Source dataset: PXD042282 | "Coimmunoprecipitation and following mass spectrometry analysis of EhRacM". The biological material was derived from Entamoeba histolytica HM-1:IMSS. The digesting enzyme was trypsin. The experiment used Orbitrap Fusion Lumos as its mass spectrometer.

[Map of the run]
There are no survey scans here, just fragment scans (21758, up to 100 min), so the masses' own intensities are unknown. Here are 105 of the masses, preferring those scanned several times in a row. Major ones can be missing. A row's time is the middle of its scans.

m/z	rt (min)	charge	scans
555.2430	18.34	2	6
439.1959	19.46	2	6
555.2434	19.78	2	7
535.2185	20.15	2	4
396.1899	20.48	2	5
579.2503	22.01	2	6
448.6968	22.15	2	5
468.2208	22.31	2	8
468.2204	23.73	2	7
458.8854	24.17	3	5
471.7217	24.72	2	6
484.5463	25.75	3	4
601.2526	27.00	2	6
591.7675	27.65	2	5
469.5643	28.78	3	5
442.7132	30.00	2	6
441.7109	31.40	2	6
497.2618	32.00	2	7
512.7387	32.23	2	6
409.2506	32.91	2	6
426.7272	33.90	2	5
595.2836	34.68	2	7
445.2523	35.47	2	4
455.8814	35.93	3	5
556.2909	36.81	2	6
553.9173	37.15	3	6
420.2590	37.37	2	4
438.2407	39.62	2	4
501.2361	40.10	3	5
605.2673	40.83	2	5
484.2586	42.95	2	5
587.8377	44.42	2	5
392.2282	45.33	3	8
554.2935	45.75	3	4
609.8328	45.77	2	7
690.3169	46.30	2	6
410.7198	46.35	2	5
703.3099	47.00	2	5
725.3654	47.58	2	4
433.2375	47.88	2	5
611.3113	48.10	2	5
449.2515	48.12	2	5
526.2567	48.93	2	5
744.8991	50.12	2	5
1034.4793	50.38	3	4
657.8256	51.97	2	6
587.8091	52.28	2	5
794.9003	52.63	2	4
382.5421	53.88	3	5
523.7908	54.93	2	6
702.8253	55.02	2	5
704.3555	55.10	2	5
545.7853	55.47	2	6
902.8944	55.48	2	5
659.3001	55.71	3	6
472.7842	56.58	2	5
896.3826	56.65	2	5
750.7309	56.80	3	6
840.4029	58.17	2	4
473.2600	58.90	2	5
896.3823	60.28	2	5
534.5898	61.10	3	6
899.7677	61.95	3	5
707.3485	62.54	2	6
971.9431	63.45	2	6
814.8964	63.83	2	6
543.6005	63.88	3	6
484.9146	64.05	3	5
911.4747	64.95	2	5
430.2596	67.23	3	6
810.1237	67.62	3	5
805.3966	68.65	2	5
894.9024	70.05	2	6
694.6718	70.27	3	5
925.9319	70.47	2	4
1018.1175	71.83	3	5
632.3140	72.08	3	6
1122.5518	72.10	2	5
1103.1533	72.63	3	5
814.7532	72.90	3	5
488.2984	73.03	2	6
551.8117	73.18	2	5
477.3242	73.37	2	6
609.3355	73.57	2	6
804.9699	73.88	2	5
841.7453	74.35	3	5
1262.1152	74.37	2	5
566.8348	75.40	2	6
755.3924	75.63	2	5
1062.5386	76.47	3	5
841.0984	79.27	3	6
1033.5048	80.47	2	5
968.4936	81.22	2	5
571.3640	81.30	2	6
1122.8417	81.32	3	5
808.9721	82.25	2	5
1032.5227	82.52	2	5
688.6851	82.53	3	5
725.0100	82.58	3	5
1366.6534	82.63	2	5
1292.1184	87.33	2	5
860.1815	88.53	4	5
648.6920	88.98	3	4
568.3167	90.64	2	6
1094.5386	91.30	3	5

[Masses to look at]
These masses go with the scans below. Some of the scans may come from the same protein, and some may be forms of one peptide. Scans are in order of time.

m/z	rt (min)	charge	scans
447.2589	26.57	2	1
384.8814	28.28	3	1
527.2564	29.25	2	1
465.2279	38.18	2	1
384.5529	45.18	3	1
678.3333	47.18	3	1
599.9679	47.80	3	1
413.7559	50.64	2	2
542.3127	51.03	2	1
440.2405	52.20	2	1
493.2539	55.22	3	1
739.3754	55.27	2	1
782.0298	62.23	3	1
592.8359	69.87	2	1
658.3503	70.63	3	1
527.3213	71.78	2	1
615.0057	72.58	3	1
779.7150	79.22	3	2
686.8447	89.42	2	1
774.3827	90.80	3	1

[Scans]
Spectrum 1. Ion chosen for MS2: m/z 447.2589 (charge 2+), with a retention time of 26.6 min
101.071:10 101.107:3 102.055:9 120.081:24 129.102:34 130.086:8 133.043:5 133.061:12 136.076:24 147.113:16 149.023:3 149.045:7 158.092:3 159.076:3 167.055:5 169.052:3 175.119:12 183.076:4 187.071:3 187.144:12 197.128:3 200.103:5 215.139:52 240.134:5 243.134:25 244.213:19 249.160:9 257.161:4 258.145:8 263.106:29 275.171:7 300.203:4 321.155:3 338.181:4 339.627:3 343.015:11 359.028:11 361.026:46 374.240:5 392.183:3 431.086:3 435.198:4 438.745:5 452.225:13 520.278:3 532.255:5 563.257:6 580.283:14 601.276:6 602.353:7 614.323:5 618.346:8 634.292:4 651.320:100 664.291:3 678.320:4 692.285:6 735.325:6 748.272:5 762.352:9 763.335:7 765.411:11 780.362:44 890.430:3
Sequence: KYDIVQK, probability 90%
Source protein: Mitogen-activated protein kinase (EHI_073650, A0A8U0WPV9)
Peak labels: y1 +K = 147.113; y2 +Q = 275.171; y3 +V = 374.240; y5 +DI = 602.353; y6 +Y = 765.411; b4 = 520.278; y1-18 = 129.102; y1-17 = 130.086; y2-18 = 257.161; y2-17 = 258.145; a1 = 101.107; p-17^2+ = 438.745; immonium Q = 101.071; immonium Y = 136.076

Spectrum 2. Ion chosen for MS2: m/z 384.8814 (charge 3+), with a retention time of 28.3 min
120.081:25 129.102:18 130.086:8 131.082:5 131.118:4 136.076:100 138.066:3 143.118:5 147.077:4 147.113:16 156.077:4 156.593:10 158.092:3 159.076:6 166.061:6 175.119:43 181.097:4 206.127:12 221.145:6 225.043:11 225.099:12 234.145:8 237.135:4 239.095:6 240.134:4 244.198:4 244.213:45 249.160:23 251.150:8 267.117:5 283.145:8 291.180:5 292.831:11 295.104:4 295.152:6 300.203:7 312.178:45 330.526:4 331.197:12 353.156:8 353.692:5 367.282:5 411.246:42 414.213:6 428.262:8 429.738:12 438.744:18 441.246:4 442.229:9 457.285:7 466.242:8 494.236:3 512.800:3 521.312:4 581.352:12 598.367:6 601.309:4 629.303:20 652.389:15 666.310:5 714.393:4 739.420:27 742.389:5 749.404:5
Sequence: YLHSAGIVHR, probability 99%
Source protein: Mitogen-activated protein kinase (EHI_073650, A0A8U0WPV9)
Peak labels: y1 +R = 175.119; y2 +H = 312.178; y2^2+ = 156.593; y3 +V = 411.246; y3^2+ = 206.127; y5 +GI = 581.352; y5^2+ = 291.180; y6 +A = 652.389; y7 +S = 739.420; y8^2+ +H = 438.744; y8^3+ = 292.831; y9^3+ +L = 330.526; b3 +YLH = 414.213; b6 +SAG = 629.303; b7 +I = 742.389; y1-17 = 158.092; y2-17 = 295.152; y8-18^2+ = 429.738; a2 = 249.160; a6 = 601.309; a7 = 714.393; internal-SA-28 = 131.082; internal-SA = 159.076; internal-HS = 225.099; internal-VH = 237.135; internal-LH = 251.150; internal-HSAG = 353.156; immonium Y = 136.076

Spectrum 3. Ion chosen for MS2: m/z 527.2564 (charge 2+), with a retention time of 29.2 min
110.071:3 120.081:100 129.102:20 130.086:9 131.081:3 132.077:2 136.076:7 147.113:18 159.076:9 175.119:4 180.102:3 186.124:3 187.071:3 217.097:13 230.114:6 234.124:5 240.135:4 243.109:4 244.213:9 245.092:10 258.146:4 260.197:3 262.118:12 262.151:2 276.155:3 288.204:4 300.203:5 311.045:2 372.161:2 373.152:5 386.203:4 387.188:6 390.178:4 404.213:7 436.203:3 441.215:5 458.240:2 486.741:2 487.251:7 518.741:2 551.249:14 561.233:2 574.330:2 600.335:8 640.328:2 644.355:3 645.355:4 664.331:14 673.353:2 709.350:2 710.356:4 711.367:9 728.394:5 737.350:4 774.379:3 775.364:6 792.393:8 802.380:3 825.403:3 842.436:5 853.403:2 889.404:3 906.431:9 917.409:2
Sequence: FNQLM(+15.99)QEK, probability 99%
Source protein: serine C-palmitoyltransferase (EHI_152280, C4LSR6)
Peak labels: y1 +K = 147.113; y2 +E = 276.155; y3 +Q = 404.213; y4 +M(+15.99) = 551.249; y5 +L = 664.331; y6 +Q = 792.393; y7 +N = 906.431; b2 +FN = 262.118; b3 +Q = 390.178; y1-18 = 129.102; y1-17 = 130.086; y2-18 = 258.146; y3-18 = 386.203; y3-17 = 387.188; y4-64 = 487.251; y5-64 = 600.335; y6-64 = 728.394; y6-18 = 774.379; y6-17 = 775.364; y7-64 = 842.436; b2-17 = 245.092; b3-17 = 373.152; a2 = 234.124; p-17^2+ = 518.741; internal-NQ = 243.109; immonium F = 120.081

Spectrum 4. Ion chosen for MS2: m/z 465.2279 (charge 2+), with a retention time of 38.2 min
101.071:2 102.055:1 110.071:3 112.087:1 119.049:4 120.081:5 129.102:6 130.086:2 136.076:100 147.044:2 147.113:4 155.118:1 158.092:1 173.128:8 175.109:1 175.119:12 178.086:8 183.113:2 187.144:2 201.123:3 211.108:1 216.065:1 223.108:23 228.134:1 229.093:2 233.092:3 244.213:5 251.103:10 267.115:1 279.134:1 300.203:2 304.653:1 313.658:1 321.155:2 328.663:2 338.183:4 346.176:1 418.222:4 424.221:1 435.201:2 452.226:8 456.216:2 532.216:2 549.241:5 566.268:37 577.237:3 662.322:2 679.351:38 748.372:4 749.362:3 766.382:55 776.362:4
Sequence: YSINNYR, probability 99%
Source protein: Mitogen-activated protein kinase (EHI_073650, A0A8U0WPV9)
Peak labels: y1 +R = 175.119; y2 +Y = 338.183; y3 +N = 452.226; y4 +N = 566.268; y5 +I = 679.351; y6 +S = 766.382; b2 +YS = 251.103; y1-17 = 158.092; y2-17 = 321.155; y3-17 = 435.201; y4-17 = 549.241; y5-17 = 662.322; y6-18 = 748.372; y6-17 = 749.362; b2-18 = 233.092; b3-18 = 346.176; a2 = 223.108; internal-SI-28 = 173.128; internal-SI-18 = 183.113; internal-SI = 201.123; internal-IN = 228.134; internal-NN = 229.093; immonium R-17 = 112.087; immonium Y = 136.076

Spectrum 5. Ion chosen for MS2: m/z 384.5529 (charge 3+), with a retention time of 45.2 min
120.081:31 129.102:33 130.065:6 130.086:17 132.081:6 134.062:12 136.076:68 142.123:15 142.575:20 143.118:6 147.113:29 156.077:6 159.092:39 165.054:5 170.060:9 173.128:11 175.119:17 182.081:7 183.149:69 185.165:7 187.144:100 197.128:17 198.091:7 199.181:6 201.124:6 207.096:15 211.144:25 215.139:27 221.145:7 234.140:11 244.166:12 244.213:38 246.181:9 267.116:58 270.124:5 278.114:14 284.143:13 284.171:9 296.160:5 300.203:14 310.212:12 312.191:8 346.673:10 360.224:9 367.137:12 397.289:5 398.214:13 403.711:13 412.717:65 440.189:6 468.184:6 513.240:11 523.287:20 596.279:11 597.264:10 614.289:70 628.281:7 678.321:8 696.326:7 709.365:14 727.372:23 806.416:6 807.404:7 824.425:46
Sequence: ITIPITDNHK, probability 99%
Source protein: Mitogen-activated protein kinase (EHI_073650, A0A8U0WPV9)
Peak labels: y1 +K = 147.113; y2 +H = 284.171; y3 +N = 398.214; y4 +D = 513.240; y5 +T = 614.289; y6 +I = 727.372; y7 +P = 824.425; y7^2+ = 412.717; b2 +IT = 215.139; y1-18 = 129.102; y1-17 = 130.086; y5-18 = 596.279; y5-17 = 597.264; y6-18 = 709.365; y7-18 = 806.416; y7-17 = 807.404; y7-18^2+ = 403.711; b2-18 = 197.128; b3-18 = 310.212; a2 = 187.144; internal-IP-28 = 183.149; internal-IP = 211.144; internal-TIP = 312.191; internal-DNH = 367.137; internal-TDNH = 468.184; internal-PITDNH = 678.321

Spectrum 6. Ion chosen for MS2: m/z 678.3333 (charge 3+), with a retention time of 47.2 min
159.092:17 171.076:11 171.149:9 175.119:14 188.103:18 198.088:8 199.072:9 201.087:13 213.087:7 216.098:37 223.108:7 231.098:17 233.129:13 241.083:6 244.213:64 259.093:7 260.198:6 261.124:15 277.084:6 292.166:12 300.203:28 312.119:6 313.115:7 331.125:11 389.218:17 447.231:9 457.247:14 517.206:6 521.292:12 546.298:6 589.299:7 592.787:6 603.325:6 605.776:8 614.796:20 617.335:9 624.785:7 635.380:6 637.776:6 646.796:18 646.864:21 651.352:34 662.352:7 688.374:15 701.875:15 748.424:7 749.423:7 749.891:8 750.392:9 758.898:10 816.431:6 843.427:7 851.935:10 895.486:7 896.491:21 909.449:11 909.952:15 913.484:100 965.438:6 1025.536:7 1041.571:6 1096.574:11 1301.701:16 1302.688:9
Sequence: NTDWNTPYKPQAAVGTNR, probability 99%
Source protein: Uncharacterized protein (EHI_178820, C4LUU6)
Peak labels: y1 +R = 175.119; y4 +GTN = 447.231; y5 +V = 546.298; y6 +A = 617.335; y7 +A = 688.374; y8 +Q = 816.431; y9 +P = 913.484; y9^2+ = 457.247; y10 +K = 1041.571; y10^2+ = 521.292; y12 +PY = 1301.701; y12^2+ = 651.352; y13^2+ +T = 701.875; y14^2+ +N = 758.898; y15^2+ +W = 851.935; y16^2+ +D = 909.449; b2 +NT = 216.098; b3 +D = 331.125; b4 +W = 517.206; y14-18^2+ = 749.891; y14-17^2+ = 750.392; y15-17^2+ = 843.427; b2-18 = 198.088; b2-17 = 199.072; b3-18 = 313.115; a2 = 188.103; internal-PY-28 = 233.129; internal-PY = 261.124; internal-YK = 292.166; internal-PYK = 389.218; immonium W = 159.092; y16^2+ 13C = 909.952

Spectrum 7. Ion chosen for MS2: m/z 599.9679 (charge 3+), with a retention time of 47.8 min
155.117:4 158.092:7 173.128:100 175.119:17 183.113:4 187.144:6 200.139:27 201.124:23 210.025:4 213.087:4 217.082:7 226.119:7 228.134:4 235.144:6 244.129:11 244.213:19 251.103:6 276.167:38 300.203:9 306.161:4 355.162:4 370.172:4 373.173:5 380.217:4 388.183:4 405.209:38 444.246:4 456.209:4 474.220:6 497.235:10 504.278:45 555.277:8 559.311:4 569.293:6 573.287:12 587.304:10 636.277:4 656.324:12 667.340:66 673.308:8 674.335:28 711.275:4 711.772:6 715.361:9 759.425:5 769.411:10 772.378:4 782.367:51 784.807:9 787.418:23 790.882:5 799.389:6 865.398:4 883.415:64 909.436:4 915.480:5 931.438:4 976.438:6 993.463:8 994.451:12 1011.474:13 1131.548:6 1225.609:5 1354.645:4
Sequence: SLDKETLQTDYVETR, probability 99%
Source protein: Mitogen-activated protein kinase (EHI_073650, A0A8U0WPV9)
Peak labels: y1 +R = 175.119; y2 +T = 276.167; y3 +E = 405.209; y4 +V = 504.278; y5 +Y = 667.340; y6 +D = 782.367; y7 +T = 883.415; y8 +Q = 1011.474; y10 +TL = 1225.609; y11 +E = 1354.645; y13^2+ +DK = 799.389; b2 +SL = 201.124; b4 +DK = 444.246; b5 +E = 573.287; b6 +T = 674.335; b7 +L = 787.418; b8 +Q = 915.480; b10 +TD = 1131.548; y1-17 = 158.092; y3-17 = 388.183; y4-17^2+ = 244.129; y7-18 = 865.398; y8-18 = 993.463; y8-17 = 994.451; y8-18^2+ = 497.235; y13-17^2+ = 790.882; b2-18 = 183.113; b5-18 = 555.277; b6-18 = 656.324; b7-18 = 769.411; a2 = 173.128; a7 = 759.425; internal-TD = 217.082; internal-DKE-18 = 355.162; internal-DKE = 373.173; internal-DKET = 474.220

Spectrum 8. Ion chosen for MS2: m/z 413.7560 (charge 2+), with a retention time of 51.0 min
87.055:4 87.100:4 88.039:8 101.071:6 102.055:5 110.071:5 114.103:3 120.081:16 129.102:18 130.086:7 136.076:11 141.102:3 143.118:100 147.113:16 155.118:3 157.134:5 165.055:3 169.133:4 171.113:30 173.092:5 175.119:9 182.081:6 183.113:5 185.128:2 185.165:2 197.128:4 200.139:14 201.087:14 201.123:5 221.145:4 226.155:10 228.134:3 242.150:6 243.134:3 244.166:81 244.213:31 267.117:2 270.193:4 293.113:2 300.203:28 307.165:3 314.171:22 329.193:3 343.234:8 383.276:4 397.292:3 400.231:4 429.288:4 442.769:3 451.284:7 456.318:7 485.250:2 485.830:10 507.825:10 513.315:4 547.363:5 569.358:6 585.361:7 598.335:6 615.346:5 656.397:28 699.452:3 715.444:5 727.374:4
Sequence: GLAEIVPK, probability 99%
Source protein: Mitogen-activated protein kinase (EHI_073650, A0A8U0WPV9)
Peak labels: y1 +K = 147.113; y2 +P = 244.166; y3 +V = 343.234; y4 +I = 456.318; y5 +E = 585.361; y6 +A = 656.397; b2 +GL = 171.113; b3 +A = 242.150; y1-18 = 129.102; y1-17 = 130.086; y2-18 = 226.155; a2 = 143.118; internal-LA-28 = 157.134; internal-VP-28 = 169.133; internal-AE-28 = 173.092; internal-LA = 185.128; internal-VP = 197.128; internal-AE = 201.087; internal-EI = 243.134; internal-LAE = 314.171; immonium E = 102.055

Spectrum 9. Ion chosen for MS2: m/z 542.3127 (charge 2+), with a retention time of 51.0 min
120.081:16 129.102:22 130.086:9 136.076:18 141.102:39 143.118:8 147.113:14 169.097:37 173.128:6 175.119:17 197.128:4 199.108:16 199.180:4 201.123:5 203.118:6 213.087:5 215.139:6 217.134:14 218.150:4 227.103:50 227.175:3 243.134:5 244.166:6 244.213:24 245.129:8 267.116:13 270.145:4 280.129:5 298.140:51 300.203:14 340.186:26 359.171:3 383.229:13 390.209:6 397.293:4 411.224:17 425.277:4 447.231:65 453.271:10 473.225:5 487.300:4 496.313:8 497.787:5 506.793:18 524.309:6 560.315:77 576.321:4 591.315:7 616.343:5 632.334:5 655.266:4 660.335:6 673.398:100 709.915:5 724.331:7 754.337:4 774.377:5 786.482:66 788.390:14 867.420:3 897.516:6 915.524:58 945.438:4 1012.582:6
Sequence: APEILLGSQR, probability 99%
Source protein: Mitogen-activated protein kinase (EHI_073650, A0A8U0WPV9)
Peak labels: y1 +R = 175.119; y3 +SQ = 390.209; y4 +G = 447.231; y5 +L = 560.315; y6 +L = 673.398; y7 +I = 786.482; y8 +E = 915.524; y9 +P = 1012.582; y9^2+ = 506.793; b2 +AP = 169.097; b3 +E = 298.140; b4 +I = 411.224; b5 +L = 524.309; y8-18 = 897.516; y9-18^2+ = 497.787; b3-18 = 280.129; a2 = 141.102; a3 = 270.145; a4 = 383.229; a5 = 496.313; internal-PE-28 = 199.108; internal-IL-28 = 199.180; internal-EI-28 = 215.139; internal-PE = 227.103; internal-IL = 227.175; internal-EI = 243.134; internal-PEI = 340.186; internal-PEIL = 453.271

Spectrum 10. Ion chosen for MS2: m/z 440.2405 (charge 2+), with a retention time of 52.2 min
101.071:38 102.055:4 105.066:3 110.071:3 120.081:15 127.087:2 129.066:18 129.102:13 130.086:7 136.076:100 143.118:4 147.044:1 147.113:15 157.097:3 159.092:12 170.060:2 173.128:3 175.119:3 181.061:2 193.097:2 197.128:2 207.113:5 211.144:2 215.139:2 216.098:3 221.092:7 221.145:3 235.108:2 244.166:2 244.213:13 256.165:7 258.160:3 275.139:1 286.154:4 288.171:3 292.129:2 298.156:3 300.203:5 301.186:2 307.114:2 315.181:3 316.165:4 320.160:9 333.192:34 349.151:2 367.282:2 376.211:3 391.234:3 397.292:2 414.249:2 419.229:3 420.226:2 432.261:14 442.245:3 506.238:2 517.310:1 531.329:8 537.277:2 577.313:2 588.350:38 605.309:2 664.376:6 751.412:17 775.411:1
Sequence: GAYGVVWK, probability 99%
Source protein: Mitogen-activated protein kinase (EHI_073650, A0A8U0WPV9)
Peak labels: y1 +K = 147.113; y2 +W = 333.192; y3 +V = 432.261; y4 +V = 531.329; y5 +G = 588.350; y6 +Y = 751.412; y6^2+ = 376.211; b2 +GA = 129.066; b3 +Y = 292.129; b4 +G = 349.151; y1-18 = 129.102; y1-17 = 130.086; y2-18 = 315.181; y2-17 = 316.165; y3-18 = 414.249; a2 = 101.071; internal-GV = 157.097; internal-YG-28 = 193.097; internal-AY-28 = 207.113; internal-YG = 221.092; internal-AY = 235.108; internal-GVV = 256.165; internal-VW-28 = 258.160; internal-VW = 286.154; internal-YGV = 320.160; internal-YGVV = 419.229; internal-GVVW = 442.245; immonium Y = 136.076; immonium W = 159.092

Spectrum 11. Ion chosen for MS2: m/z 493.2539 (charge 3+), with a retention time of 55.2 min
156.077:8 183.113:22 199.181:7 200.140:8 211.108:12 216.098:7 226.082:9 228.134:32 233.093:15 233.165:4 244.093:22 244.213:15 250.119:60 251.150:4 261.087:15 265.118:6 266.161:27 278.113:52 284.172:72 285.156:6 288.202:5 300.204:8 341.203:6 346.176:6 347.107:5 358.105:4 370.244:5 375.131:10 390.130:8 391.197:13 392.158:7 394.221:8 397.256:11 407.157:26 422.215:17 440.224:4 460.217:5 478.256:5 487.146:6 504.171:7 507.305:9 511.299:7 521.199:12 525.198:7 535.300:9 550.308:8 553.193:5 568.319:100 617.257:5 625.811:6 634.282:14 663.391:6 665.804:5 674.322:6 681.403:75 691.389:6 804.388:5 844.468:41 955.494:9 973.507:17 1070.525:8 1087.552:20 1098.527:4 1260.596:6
Sequence: INYNEYLGNIHK, probability 99%
Source protein: Uncharacterized protein (EHI_178820, C4LUU6)
Peak labels: y2 +HK = 284.172; y3 +I = 397.256; y4 +N = 511.299; y5 +G = 568.319; y6 +L = 681.403; y6^2+ = 341.203; y7 +Y = 844.468; y8 +E = 973.507; y9 +N = 1087.552; y10^2+ +Y = 625.811; b2 +IN = 228.134; b3 +Y = 391.197; b5 +NE = 634.282; y2-18 = 266.161; y8-18 = 955.494; y8-18^2+ = 478.256; y9-17 = 1070.525; y11-17^2+ = 674.322; b2-17 = 211.108; b5-17 = 617.257; a2 = 200.140; internal-NE-28 = 216.098; internal-NE-18 = 226.082; internal-NE = 244.093; internal-NY-28 = 250.119; internal-IH = 251.150; internal-NY = 278.113; internal-LGN = 285.156; internal-NYN = 392.158; internal-YNE = 407.157; internal-GNIH = 422.215; internal-NYNE = 521.199

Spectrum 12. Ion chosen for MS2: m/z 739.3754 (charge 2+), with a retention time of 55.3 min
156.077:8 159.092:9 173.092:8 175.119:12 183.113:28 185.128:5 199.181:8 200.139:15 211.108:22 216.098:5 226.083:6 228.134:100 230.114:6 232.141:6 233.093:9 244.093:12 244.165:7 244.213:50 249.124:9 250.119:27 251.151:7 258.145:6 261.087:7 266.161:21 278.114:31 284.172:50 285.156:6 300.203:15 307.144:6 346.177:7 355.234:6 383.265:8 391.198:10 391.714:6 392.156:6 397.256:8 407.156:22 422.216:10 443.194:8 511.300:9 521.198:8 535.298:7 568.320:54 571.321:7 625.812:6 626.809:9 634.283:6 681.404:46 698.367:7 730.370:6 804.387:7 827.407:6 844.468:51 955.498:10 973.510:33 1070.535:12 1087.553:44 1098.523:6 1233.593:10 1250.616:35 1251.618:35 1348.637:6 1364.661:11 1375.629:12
The same neutral mass as scan 11, in a different charge state and at about the same time. Shared peaks include that scan's y3, y4, y5, y6, y7, y8, y9 and y10^2+.
Sequence: INYNEYLGNIHK, probability 99%
Source protein: Uncharacterized protein (EHI_178820, C4LUU6)
Peak labels: y2 +HK = 284.172; y3 +I = 397.256; y4 +N = 511.300; y5 +G = 568.320; y6 +L = 681.404; y7 +Y = 844.468; y8 +E = 973.510; y9 +N = 1087.553; y10 +Y = 1250.616; y10^2+ = 625.812; y11 +N = 1364.661; b2 +IN = 228.134; b3 +Y = 391.198; b5 +NE = 634.283; y2-18 = 266.161; y8-18 = 955.498; y9-17 = 1070.535; y10-17 = 1233.593; b2-17 = 211.108; a2 = 200.139; p-18^2+ = 730.370; internal-NE-28 = 216.098; internal-NE-18 = 226.083; internal-NE = 244.093; internal-NY-28 = 250.119; internal-IH = 251.151; internal-NY = 278.114; internal-LGN = 285.156; internal-NYN = 392.156; internal-YNE = 407.156; internal-GNIH = 422.216; internal-NYNE = 521.198; y10 13C = 1251.618

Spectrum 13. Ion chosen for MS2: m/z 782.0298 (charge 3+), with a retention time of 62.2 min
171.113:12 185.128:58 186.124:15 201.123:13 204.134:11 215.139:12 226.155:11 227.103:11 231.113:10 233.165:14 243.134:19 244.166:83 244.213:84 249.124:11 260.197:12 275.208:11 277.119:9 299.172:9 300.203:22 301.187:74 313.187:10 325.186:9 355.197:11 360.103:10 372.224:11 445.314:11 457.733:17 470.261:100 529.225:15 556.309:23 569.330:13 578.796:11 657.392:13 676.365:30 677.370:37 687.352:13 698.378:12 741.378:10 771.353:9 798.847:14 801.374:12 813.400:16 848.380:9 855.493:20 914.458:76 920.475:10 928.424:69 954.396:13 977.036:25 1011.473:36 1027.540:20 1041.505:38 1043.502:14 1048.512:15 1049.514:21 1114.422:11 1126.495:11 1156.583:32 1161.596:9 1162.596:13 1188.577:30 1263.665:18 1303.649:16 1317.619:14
Sequence: ALESTFVADFHDPNDEPSAPGK, probability 90%
Source protein: Mitogen-activated protein kinase (EHI_073650, A0A8U0WPV9)
Peak labels: y2 +GK = 204.134; y3 +P = 301.187; y4 +A = 372.224; y6 +PS = 556.309; y10 = 1011.473; y11 +D = 1126.495; y15^2+ = 798.847; y16^2+ +V = 848.380; b2 +AL = 185.128; y2-18 = 186.124; y4-17 = 355.197

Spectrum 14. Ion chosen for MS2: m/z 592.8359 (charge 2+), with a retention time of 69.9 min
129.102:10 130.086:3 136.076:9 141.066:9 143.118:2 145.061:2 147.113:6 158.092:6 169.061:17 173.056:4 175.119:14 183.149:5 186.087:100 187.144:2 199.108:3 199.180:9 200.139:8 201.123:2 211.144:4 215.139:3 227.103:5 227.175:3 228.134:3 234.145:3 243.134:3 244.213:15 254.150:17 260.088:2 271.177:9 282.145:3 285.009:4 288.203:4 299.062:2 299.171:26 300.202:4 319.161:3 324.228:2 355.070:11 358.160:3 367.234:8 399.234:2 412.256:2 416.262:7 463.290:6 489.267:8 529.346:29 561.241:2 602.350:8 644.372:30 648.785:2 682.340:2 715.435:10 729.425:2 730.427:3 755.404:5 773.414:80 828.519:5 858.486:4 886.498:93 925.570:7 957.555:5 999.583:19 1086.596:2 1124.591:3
Sequence: ANILEDIQIR, probability 99%
Source protein: Mitogen-activated protein kinase (EHI_073650, A0A8U0WPV9)
Peak labels: y1 +R = 175.119; y2 +I = 288.203; y3 +Q = 416.262; y4 +I = 529.346; y5 +D = 644.372; y6 +E = 773.414; y7 +L = 886.498; y8 +I = 999.583; b2 +AN = 186.087; b3 +I = 299.171; b4 +L = 412.256; y3-17 = 399.234; y6-18 = 755.404; b2-17 = 169.061; b3-17 = 282.145; a2 = 158.092; a3 = 271.177; internal-IL-28 = 199.180; internal-NI-28 = 200.139; internal-LE-28 = 215.139; internal-IL = 227.175; internal-NI = 228.134; internal-LE = 243.134; internal-LED = 358.160

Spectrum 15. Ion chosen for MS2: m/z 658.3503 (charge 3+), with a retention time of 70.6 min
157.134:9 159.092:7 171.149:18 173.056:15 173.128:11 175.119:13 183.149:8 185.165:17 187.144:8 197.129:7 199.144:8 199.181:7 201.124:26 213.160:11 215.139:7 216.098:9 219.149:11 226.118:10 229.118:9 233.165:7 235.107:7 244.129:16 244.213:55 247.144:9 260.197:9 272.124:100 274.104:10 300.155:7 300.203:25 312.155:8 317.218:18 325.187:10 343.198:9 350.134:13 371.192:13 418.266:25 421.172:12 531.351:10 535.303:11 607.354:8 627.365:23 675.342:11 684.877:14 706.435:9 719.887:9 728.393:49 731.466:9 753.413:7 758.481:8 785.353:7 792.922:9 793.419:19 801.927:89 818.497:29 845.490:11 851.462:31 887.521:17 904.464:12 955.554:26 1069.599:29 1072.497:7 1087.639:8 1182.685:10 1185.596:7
Sequence: GDVVFSDALNHSSIITGIK, probability 99%
Source protein: serine C-palmitoyltransferase (EHI_152280, C4LSR6)
Peak labels: y2 +IK = 260.197; y3 +G = 317.218; y4 +T = 418.266; y5 +I = 531.351; y7 +SI = 731.466; y8 +S = 818.497; y9 +H = 955.554; y10 +N = 1069.599; y10^2+ = 535.303; y11 +L = 1182.685; y12^2+ +A = 627.365; y13^2+ +D = 684.877; y14^2+ +S = 728.393; y15^2+ +F = 801.927; y16^2+ +V = 851.462; b2 +GD = 173.056; b3 +V = 272.124; b4 +V = 371.192; y4-17^2+ = 201.124; y14-17^2+ = 719.887; y15-18^2+ = 792.922; y15-17^2+ = 793.419; a3 = 244.129; a4 = 343.198; internal-VV-28 = 171.149; internal-IT-28 = 187.144; internal-IT-18 = 197.129; internal-VV = 199.144; internal-IT = 215.139; internal-VF-28 = 219.149; internal-FS = 235.107; internal-VF = 247.144; internal-SDA = 274.104; internal-DAL = 300.155; internal-FSD = 350.134; internal-FSDA = 421.172

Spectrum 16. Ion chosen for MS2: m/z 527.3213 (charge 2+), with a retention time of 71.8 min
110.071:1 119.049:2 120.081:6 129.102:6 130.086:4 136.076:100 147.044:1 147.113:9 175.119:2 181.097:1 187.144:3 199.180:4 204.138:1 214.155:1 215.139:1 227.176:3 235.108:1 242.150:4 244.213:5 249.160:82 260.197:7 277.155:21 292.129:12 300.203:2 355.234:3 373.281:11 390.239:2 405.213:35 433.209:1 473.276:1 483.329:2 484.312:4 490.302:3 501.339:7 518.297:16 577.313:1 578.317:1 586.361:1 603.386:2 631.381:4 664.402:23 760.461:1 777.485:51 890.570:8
Sequence: YIIYQLLK, probability 99%
Source protein: Mitogen-activated protein kinase (EHI_073650, A0A8U0WPV9)
Peak labels: y1 +K = 147.113; y2 +L = 260.197; y3 +L = 373.281; y4 +Q = 501.339; y5 +Y = 664.402; y6 +I = 777.485; y7 +I = 890.570; b2 +YI = 277.155; b3 +I = 390.239; y1-18 = 129.102; y1-17 = 130.086; y4-18 = 483.329; y4-17 = 484.312; y6-17 = 760.461; a2 = 249.160; internal-II-28 = 199.180; internal-QL-28 = 214.155; internal-II = 227.176; internal-QL = 242.150; internal-YQ = 292.129; internal-QLL = 355.234; internal-IYQ = 405.213; internal-IIYQ = 518.297; immonium Y = 136.076

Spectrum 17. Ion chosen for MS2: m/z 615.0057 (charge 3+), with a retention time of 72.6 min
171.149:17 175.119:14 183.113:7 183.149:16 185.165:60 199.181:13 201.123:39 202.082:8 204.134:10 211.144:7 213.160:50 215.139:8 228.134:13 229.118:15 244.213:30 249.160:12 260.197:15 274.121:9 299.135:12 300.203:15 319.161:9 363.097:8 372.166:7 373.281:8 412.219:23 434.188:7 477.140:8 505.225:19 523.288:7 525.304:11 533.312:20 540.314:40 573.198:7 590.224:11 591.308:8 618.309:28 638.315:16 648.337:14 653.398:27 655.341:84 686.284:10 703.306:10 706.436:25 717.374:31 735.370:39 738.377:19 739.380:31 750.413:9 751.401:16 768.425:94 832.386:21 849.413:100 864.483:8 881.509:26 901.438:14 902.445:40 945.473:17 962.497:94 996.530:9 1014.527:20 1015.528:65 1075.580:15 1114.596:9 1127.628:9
Sequence: DIKPSNLLLNSDC(+57.02)LLK, probability 99%
Source protein: Mitogen-activated protein kinase (EHI_073650, A0A8U0WPV9)
Peak labels: y2 +LK = 260.197; y3 +L = 373.281; y4 +C(+57.02) = 533.312; y5 +D = 648.337; y6 +S = 735.370; y7 +N = 849.413; y8 +L = 962.497; y9 +L = 1075.580; y15^2+ = 864.483; b2 +DI = 229.118; b6 = 655.341; b7 +L = 768.425; b8 +L = 881.509; y7-17 = 832.386; y8-17 = 945.473; b5-18 = 523.288; b6-17 = 638.315; b7-18 = 750.413; b7-17 = 751.401; a2 = 201.123; internal-SN = 202.082; internal-NL = 228.134; internal-C(+57.02)L = 274.121; internal-PSN = 299.135; internal-SDC(+57.02) = 363.097; internal-PSNL = 412.219; internal-NSDC(+57.02) = 477.140; internal-PSNLL = 525.304
Probable co-eluting peptide: VVYAHFPVTLVIADDGK (3+, m/z 615.34): y2 = 204.134; y3 = 319.161; y4 = 434.188; y5 = 505.225; y6 = 618.309; b6 = 717.374; b10 = 1127.628

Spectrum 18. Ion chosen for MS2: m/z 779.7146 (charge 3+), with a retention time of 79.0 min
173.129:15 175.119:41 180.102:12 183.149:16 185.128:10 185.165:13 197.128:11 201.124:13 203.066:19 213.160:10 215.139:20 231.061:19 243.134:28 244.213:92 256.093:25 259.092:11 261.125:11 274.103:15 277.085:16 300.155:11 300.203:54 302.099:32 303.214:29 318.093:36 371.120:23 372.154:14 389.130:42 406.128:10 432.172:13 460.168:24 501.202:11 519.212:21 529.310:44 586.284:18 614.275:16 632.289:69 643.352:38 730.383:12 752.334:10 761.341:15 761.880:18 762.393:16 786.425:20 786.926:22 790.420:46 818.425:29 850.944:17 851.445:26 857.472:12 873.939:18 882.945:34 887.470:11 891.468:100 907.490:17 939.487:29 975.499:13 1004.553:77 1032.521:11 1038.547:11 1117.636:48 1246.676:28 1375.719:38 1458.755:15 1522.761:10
Sequence: ASDDALELM(+15.99)EELLTFNPEKR, probability 99%
Source protein: Mitogen-activated protein kinase (EHI_073650, A0A8U0WPV9)
Peak labels: y1 +R = 175.119; y2 +K = 303.214; y4 +PE = 529.310; y5 +N = 643.352; y6 +F = 790.420; y7 +T = 891.468; y8 +L = 1004.553; y9 +L = 1117.636; y10 +E = 1246.676; y11 +E = 1375.719; y12 +M(+15.99) = 1522.761; y12^2+ = 761.880; y13^2+ +L = 818.425; y14^2+ +E = 882.945; y15^2+ +L = 939.487; y17^2+ +DA = 1032.521; b3 +ASD = 274.103; b4 +D = 389.130; b5 +A = 460.168; y12-64 = 1458.755; y13-64^2+ = 786.425; y14-64^2+ = 850.944; y14-18^2+ = 873.939; y15-64^2+ = 907.490; b3-18 = 256.093; b4-18 = 371.120; a5 = 432.172; internal-AL = 185.128; internal-LT-18 = 197.128; internal-SD = 203.066; internal-LT = 215.139; internal-DD = 231.061; internal-LE = 243.134; internal-EE = 259.092; internal-LM(+15.99) = 261.125; internal-M(+15.99)E = 277.085; internal-DAL = 300.155; internal-DDA = 302.099; internal-SDD = 318.093; internal-M(+15.99)EE = 406.128; internal-ELM(+15.99)E = 519.212; y13-64^2+ 13C = 786.926; y14-64^2+ 13C = 851.445

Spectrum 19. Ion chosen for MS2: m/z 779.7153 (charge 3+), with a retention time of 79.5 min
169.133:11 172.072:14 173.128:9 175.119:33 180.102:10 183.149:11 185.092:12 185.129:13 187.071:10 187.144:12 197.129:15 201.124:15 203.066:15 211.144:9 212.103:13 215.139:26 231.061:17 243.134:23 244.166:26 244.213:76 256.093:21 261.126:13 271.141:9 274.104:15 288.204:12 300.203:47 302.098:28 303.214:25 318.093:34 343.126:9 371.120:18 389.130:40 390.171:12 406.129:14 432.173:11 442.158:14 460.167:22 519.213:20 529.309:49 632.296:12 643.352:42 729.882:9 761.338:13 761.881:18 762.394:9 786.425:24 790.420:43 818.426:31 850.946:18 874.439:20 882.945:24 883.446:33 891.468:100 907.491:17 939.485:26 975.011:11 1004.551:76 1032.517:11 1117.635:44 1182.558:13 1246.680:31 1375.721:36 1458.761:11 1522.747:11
Same precursor as scan 18. Recurring here: that scan's y10, y11, y12, y12^2+, y13^2+, y14^2+, y15^2+ and y17^2+.
Sequence: ASDDALELM(+15.99)EELLTFNPEKR, probability 99%
Source protein: Mitogen-activated protein kinase (EHI_073650, A0A8U0WPV9)
Peak labels: y1 +R = 175.119; y2 +K = 303.214; y4 +PE = 529.309; y5 +N = 643.352; y6 +F = 790.420; y7 +T = 891.468; y8 +L = 1004.551; y9 +L = 1117.635; y10 +E = 1246.680; y11 +E = 1375.721; y12 +M(+15.99) = 1522.747; y12^2+ = 761.881; y13^2+ +L = 818.426; y14^2+ +E = 882.945; y15^2+ +L = 939.485; y16^2+ +A = 975.011; y17^2+ +D = 1032.517; b3 +ASD = 274.104; b4 +D = 389.130; b5 +A = 460.167; y7-17 = 874.439; y12-64 = 1458.761; y12-64^2+ = 729.882; y13-64^2+ = 786.425; y14-64^2+ = 850.946; y15-64^2+ = 907.491; b3-18 = 256.093; b4-18 = 371.120; b5-18 = 442.158; a5 = 432.173; internal-AL = 185.129; internal-DA = 187.071; internal-LT-28 = 187.144; internal-LT-18 = 197.129; internal-SD = 203.066; internal-NP = 212.103; internal-LT = 215.139; internal-DD = 231.061; internal-LE = 243.134; internal-LM(+15.99) = 261.126; internal-DDA = 302.098; internal-SDD = 318.093; internal-ELM(+15.99) = 390.171; internal-M(+15.99)EE = 406.129; internal-ELM(+15.99)E = 519.213; y14^2+ 13C = 883.446

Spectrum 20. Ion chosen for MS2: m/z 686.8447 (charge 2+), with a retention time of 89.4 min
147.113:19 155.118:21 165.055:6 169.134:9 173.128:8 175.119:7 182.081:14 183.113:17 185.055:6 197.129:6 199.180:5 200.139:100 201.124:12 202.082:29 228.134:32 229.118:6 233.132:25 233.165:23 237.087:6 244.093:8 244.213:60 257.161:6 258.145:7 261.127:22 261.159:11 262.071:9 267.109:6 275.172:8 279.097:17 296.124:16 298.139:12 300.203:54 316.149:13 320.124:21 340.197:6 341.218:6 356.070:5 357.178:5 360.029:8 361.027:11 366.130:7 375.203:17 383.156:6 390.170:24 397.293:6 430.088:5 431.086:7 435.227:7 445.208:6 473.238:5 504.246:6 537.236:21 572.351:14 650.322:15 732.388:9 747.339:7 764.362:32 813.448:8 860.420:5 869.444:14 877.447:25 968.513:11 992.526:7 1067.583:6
Sequence: M(+15.99)IEFINILSNY, probability 99%
Source protein: serine C-palmitoyltransferase (EHI_152280, C4LSR6)
Peak labels: y1 +Y = 182.081; y2 +N = 296.124; y3 +S = 383.156; b2 +M(+15.99)I = 261.127; b3 +E = 390.170; b4 +F = 537.236; b5 +I = 650.322; b6 +N = 764.362; b7 +I = 877.447; y2-17 = 279.097; y3-17 = 366.130; b2-64 = 197.129; b4-64 = 473.238; b6-17 = 747.339; b7-64 = 813.448; b7-17 = 860.420; a2 = 233.132; internal-INI = 341.218; internal-FIN = 375.203; internal-EFIN = 504.246

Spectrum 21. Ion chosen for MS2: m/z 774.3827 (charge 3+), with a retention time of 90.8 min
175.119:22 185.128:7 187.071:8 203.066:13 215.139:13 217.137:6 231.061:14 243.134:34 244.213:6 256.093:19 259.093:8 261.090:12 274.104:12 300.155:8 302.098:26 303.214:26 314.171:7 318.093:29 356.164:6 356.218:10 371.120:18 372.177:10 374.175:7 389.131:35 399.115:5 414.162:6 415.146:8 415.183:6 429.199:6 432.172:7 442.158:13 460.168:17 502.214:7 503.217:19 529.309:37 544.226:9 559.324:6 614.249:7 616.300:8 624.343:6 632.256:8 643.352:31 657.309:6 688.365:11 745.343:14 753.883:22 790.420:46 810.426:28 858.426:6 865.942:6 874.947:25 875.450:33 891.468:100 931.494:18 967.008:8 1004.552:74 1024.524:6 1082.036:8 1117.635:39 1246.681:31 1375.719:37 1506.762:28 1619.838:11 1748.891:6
Relative to scan 18, this peptide measures about 16.00 Da lighter. Recurring here: that scan's y4, y5, y6, y7, y8, y9, y10 and y11. Shifted by that mass, divided by the ion's charge: scan 18's y12 to 1506.762, y12^2+ to 753.883, y13^2+ to 810.426, y14^2+ to 874.947, y15^2+ to 931.494.
Sequence: ASDDALELMEELLTFNPEKR, probability 99%
Source protein: Mitogen-activated protein kinase (EHI_073650, A0A8U0WPV9)
Peak labels: y1 +R = 175.119; y2 +K = 303.214; y4 +PE = 529.309; y5 +N = 643.352; y6 +F = 790.420; y7 +T = 891.468; y8 +L = 1004.552; y9 +L = 1117.635; y9^2+ = 559.324; y10 +E = 1246.681; y11 +E = 1375.719; y11^2+ = 688.365; y12 +M = 1506.762; y12^2+ = 753.883; y13 +L = 1619.838; y13^2+ = 810.426; y14 +E = 1748.891; y14^2+ = 874.947; y15^2+ +L = 931.494; y16^2+ +A = 967.008; y17^2+ +D = 1024.524; y18^2+ +D = 1082.036; b3 +ASD = 274.104; b4 +D = 389.131; b5 +A = 460.168; y14-18^2+ = 865.942; b3-18 = 256.093; b4-18 = 371.120; b5-18 = 442.158; a5 = 432.172; internal-AL = 185.128; internal-DA = 187.071; internal-SD = 203.066; internal-LT = 215.139; internal-DD = 231.061; internal-LE = 243.134; internal-EE = 259.093; internal-ME = 261.090; internal-DAL = 300.155; internal-DDA = 302.098; internal-ALE = 314.171; internal-SDD = 318.093; internal-ELM-18 = 356.164; internal-LEL = 356.218; internal-EEL = 372.177; internal-ELM = 374.175; internal-DDAL = 415.183; internal-DALE = 429.199; internal-ELME = 503.217; y14^2+ 13C = 875.450

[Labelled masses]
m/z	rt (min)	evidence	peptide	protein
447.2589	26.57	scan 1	KYDIVQK	Mitogen-activated protein kinase (A0A8U0WPV9)
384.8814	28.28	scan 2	YLHSAGIVHR	Mitogen-activated protein kinase (A0A8U0WPV9)
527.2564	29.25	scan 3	FNQLM(+15.99)QEK	serine C-palmitoyltransferase (C4LSR6)
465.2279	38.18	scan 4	YSINNYR	Mitogen-activated protein kinase (A0A8U0WPV9)
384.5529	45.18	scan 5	ITIPITDNHK	Mitogen-activated protein kinase (A0A8U0WPV9)
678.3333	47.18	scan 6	NTDWNTPYKPQAAVGTNR	Uncharacterized protein (C4LUU6)
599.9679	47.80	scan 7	SLDKETLQTDYVETR	Mitogen-activated protein kinase (A0A8U0WPV9)
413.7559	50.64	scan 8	GLAEIVPK	Mitogen-activated protein kinase (A0A8U0WPV9)
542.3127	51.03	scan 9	APEILLGSQR	Mitogen-activated protein kinase (A0A8U0WPV9)
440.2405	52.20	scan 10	GAYGVVWK	Mitogen-activated protein kinase (A0A8U0WPV9)
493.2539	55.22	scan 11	INYNEYLGNIHK	Uncharacterized protein (C4LUU6)
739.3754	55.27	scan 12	INYNEYLGNIHK	Uncharacterized protein (C4LUU6)
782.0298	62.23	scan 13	ALESTFVADFHDPNDEPSAPGK	Mitogen-activated protein kinase (A0A8U0WPV9)
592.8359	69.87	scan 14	ANILEDIQIR	Mitogen-activated protein kinase (A0A8U0WPV9)
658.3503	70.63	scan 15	GDVVFSDALNHSSIITGIK	serine C-palmitoyltransferase (C4LSR6)
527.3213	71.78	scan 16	YIIYQLLK	Mitogen-activated protein kinase (A0A8U0WPV9)
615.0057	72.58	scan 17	DIKPSNLLLNSDC(+57.02)LLK	Mitogen-activated protein kinase (A0A8U0WPV9)
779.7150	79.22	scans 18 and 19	ASDDALELM(+15.99)EELLTFNPEKR	Mitogen-activated protein kinase (A0A8U0WPV9)
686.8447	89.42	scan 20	M(+15.99)IEFINILSNY	serine C-palmitoyltransferase (C4LSR6)
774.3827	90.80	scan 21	ASDDALELMEELLTFNPEKR	Mitogen-activated protein kinase (A0A8U0WPV9)

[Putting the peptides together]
- Scans 1, 2, 4, 5, 7, 8, 9, 10, 13, 14, 16, 17, 18, 19 and 21: 13 peptides of Mitogen-activated protein kinase (EHI_073650, A0A8U0WPV9). These scans cover residues 23-29, 33-40, 115-132, 136-161, 170-184, 188-197, 267-294 and 300-338 of its 352 residues.
- Scans 3, 15 and 20: 3 peptides of serine C-palmitoyltransferase (EHI_152280, C4LSR6). These scans cover residues 200-218, 800-807 and 873-883 of its 883 residues.
- Scans 6, 11 and 12: 2 peptides of Uncharacterized protein (EHI_178820, C4LUU6). These scans cover residues 22-39 and 85-96 of its 538 residues.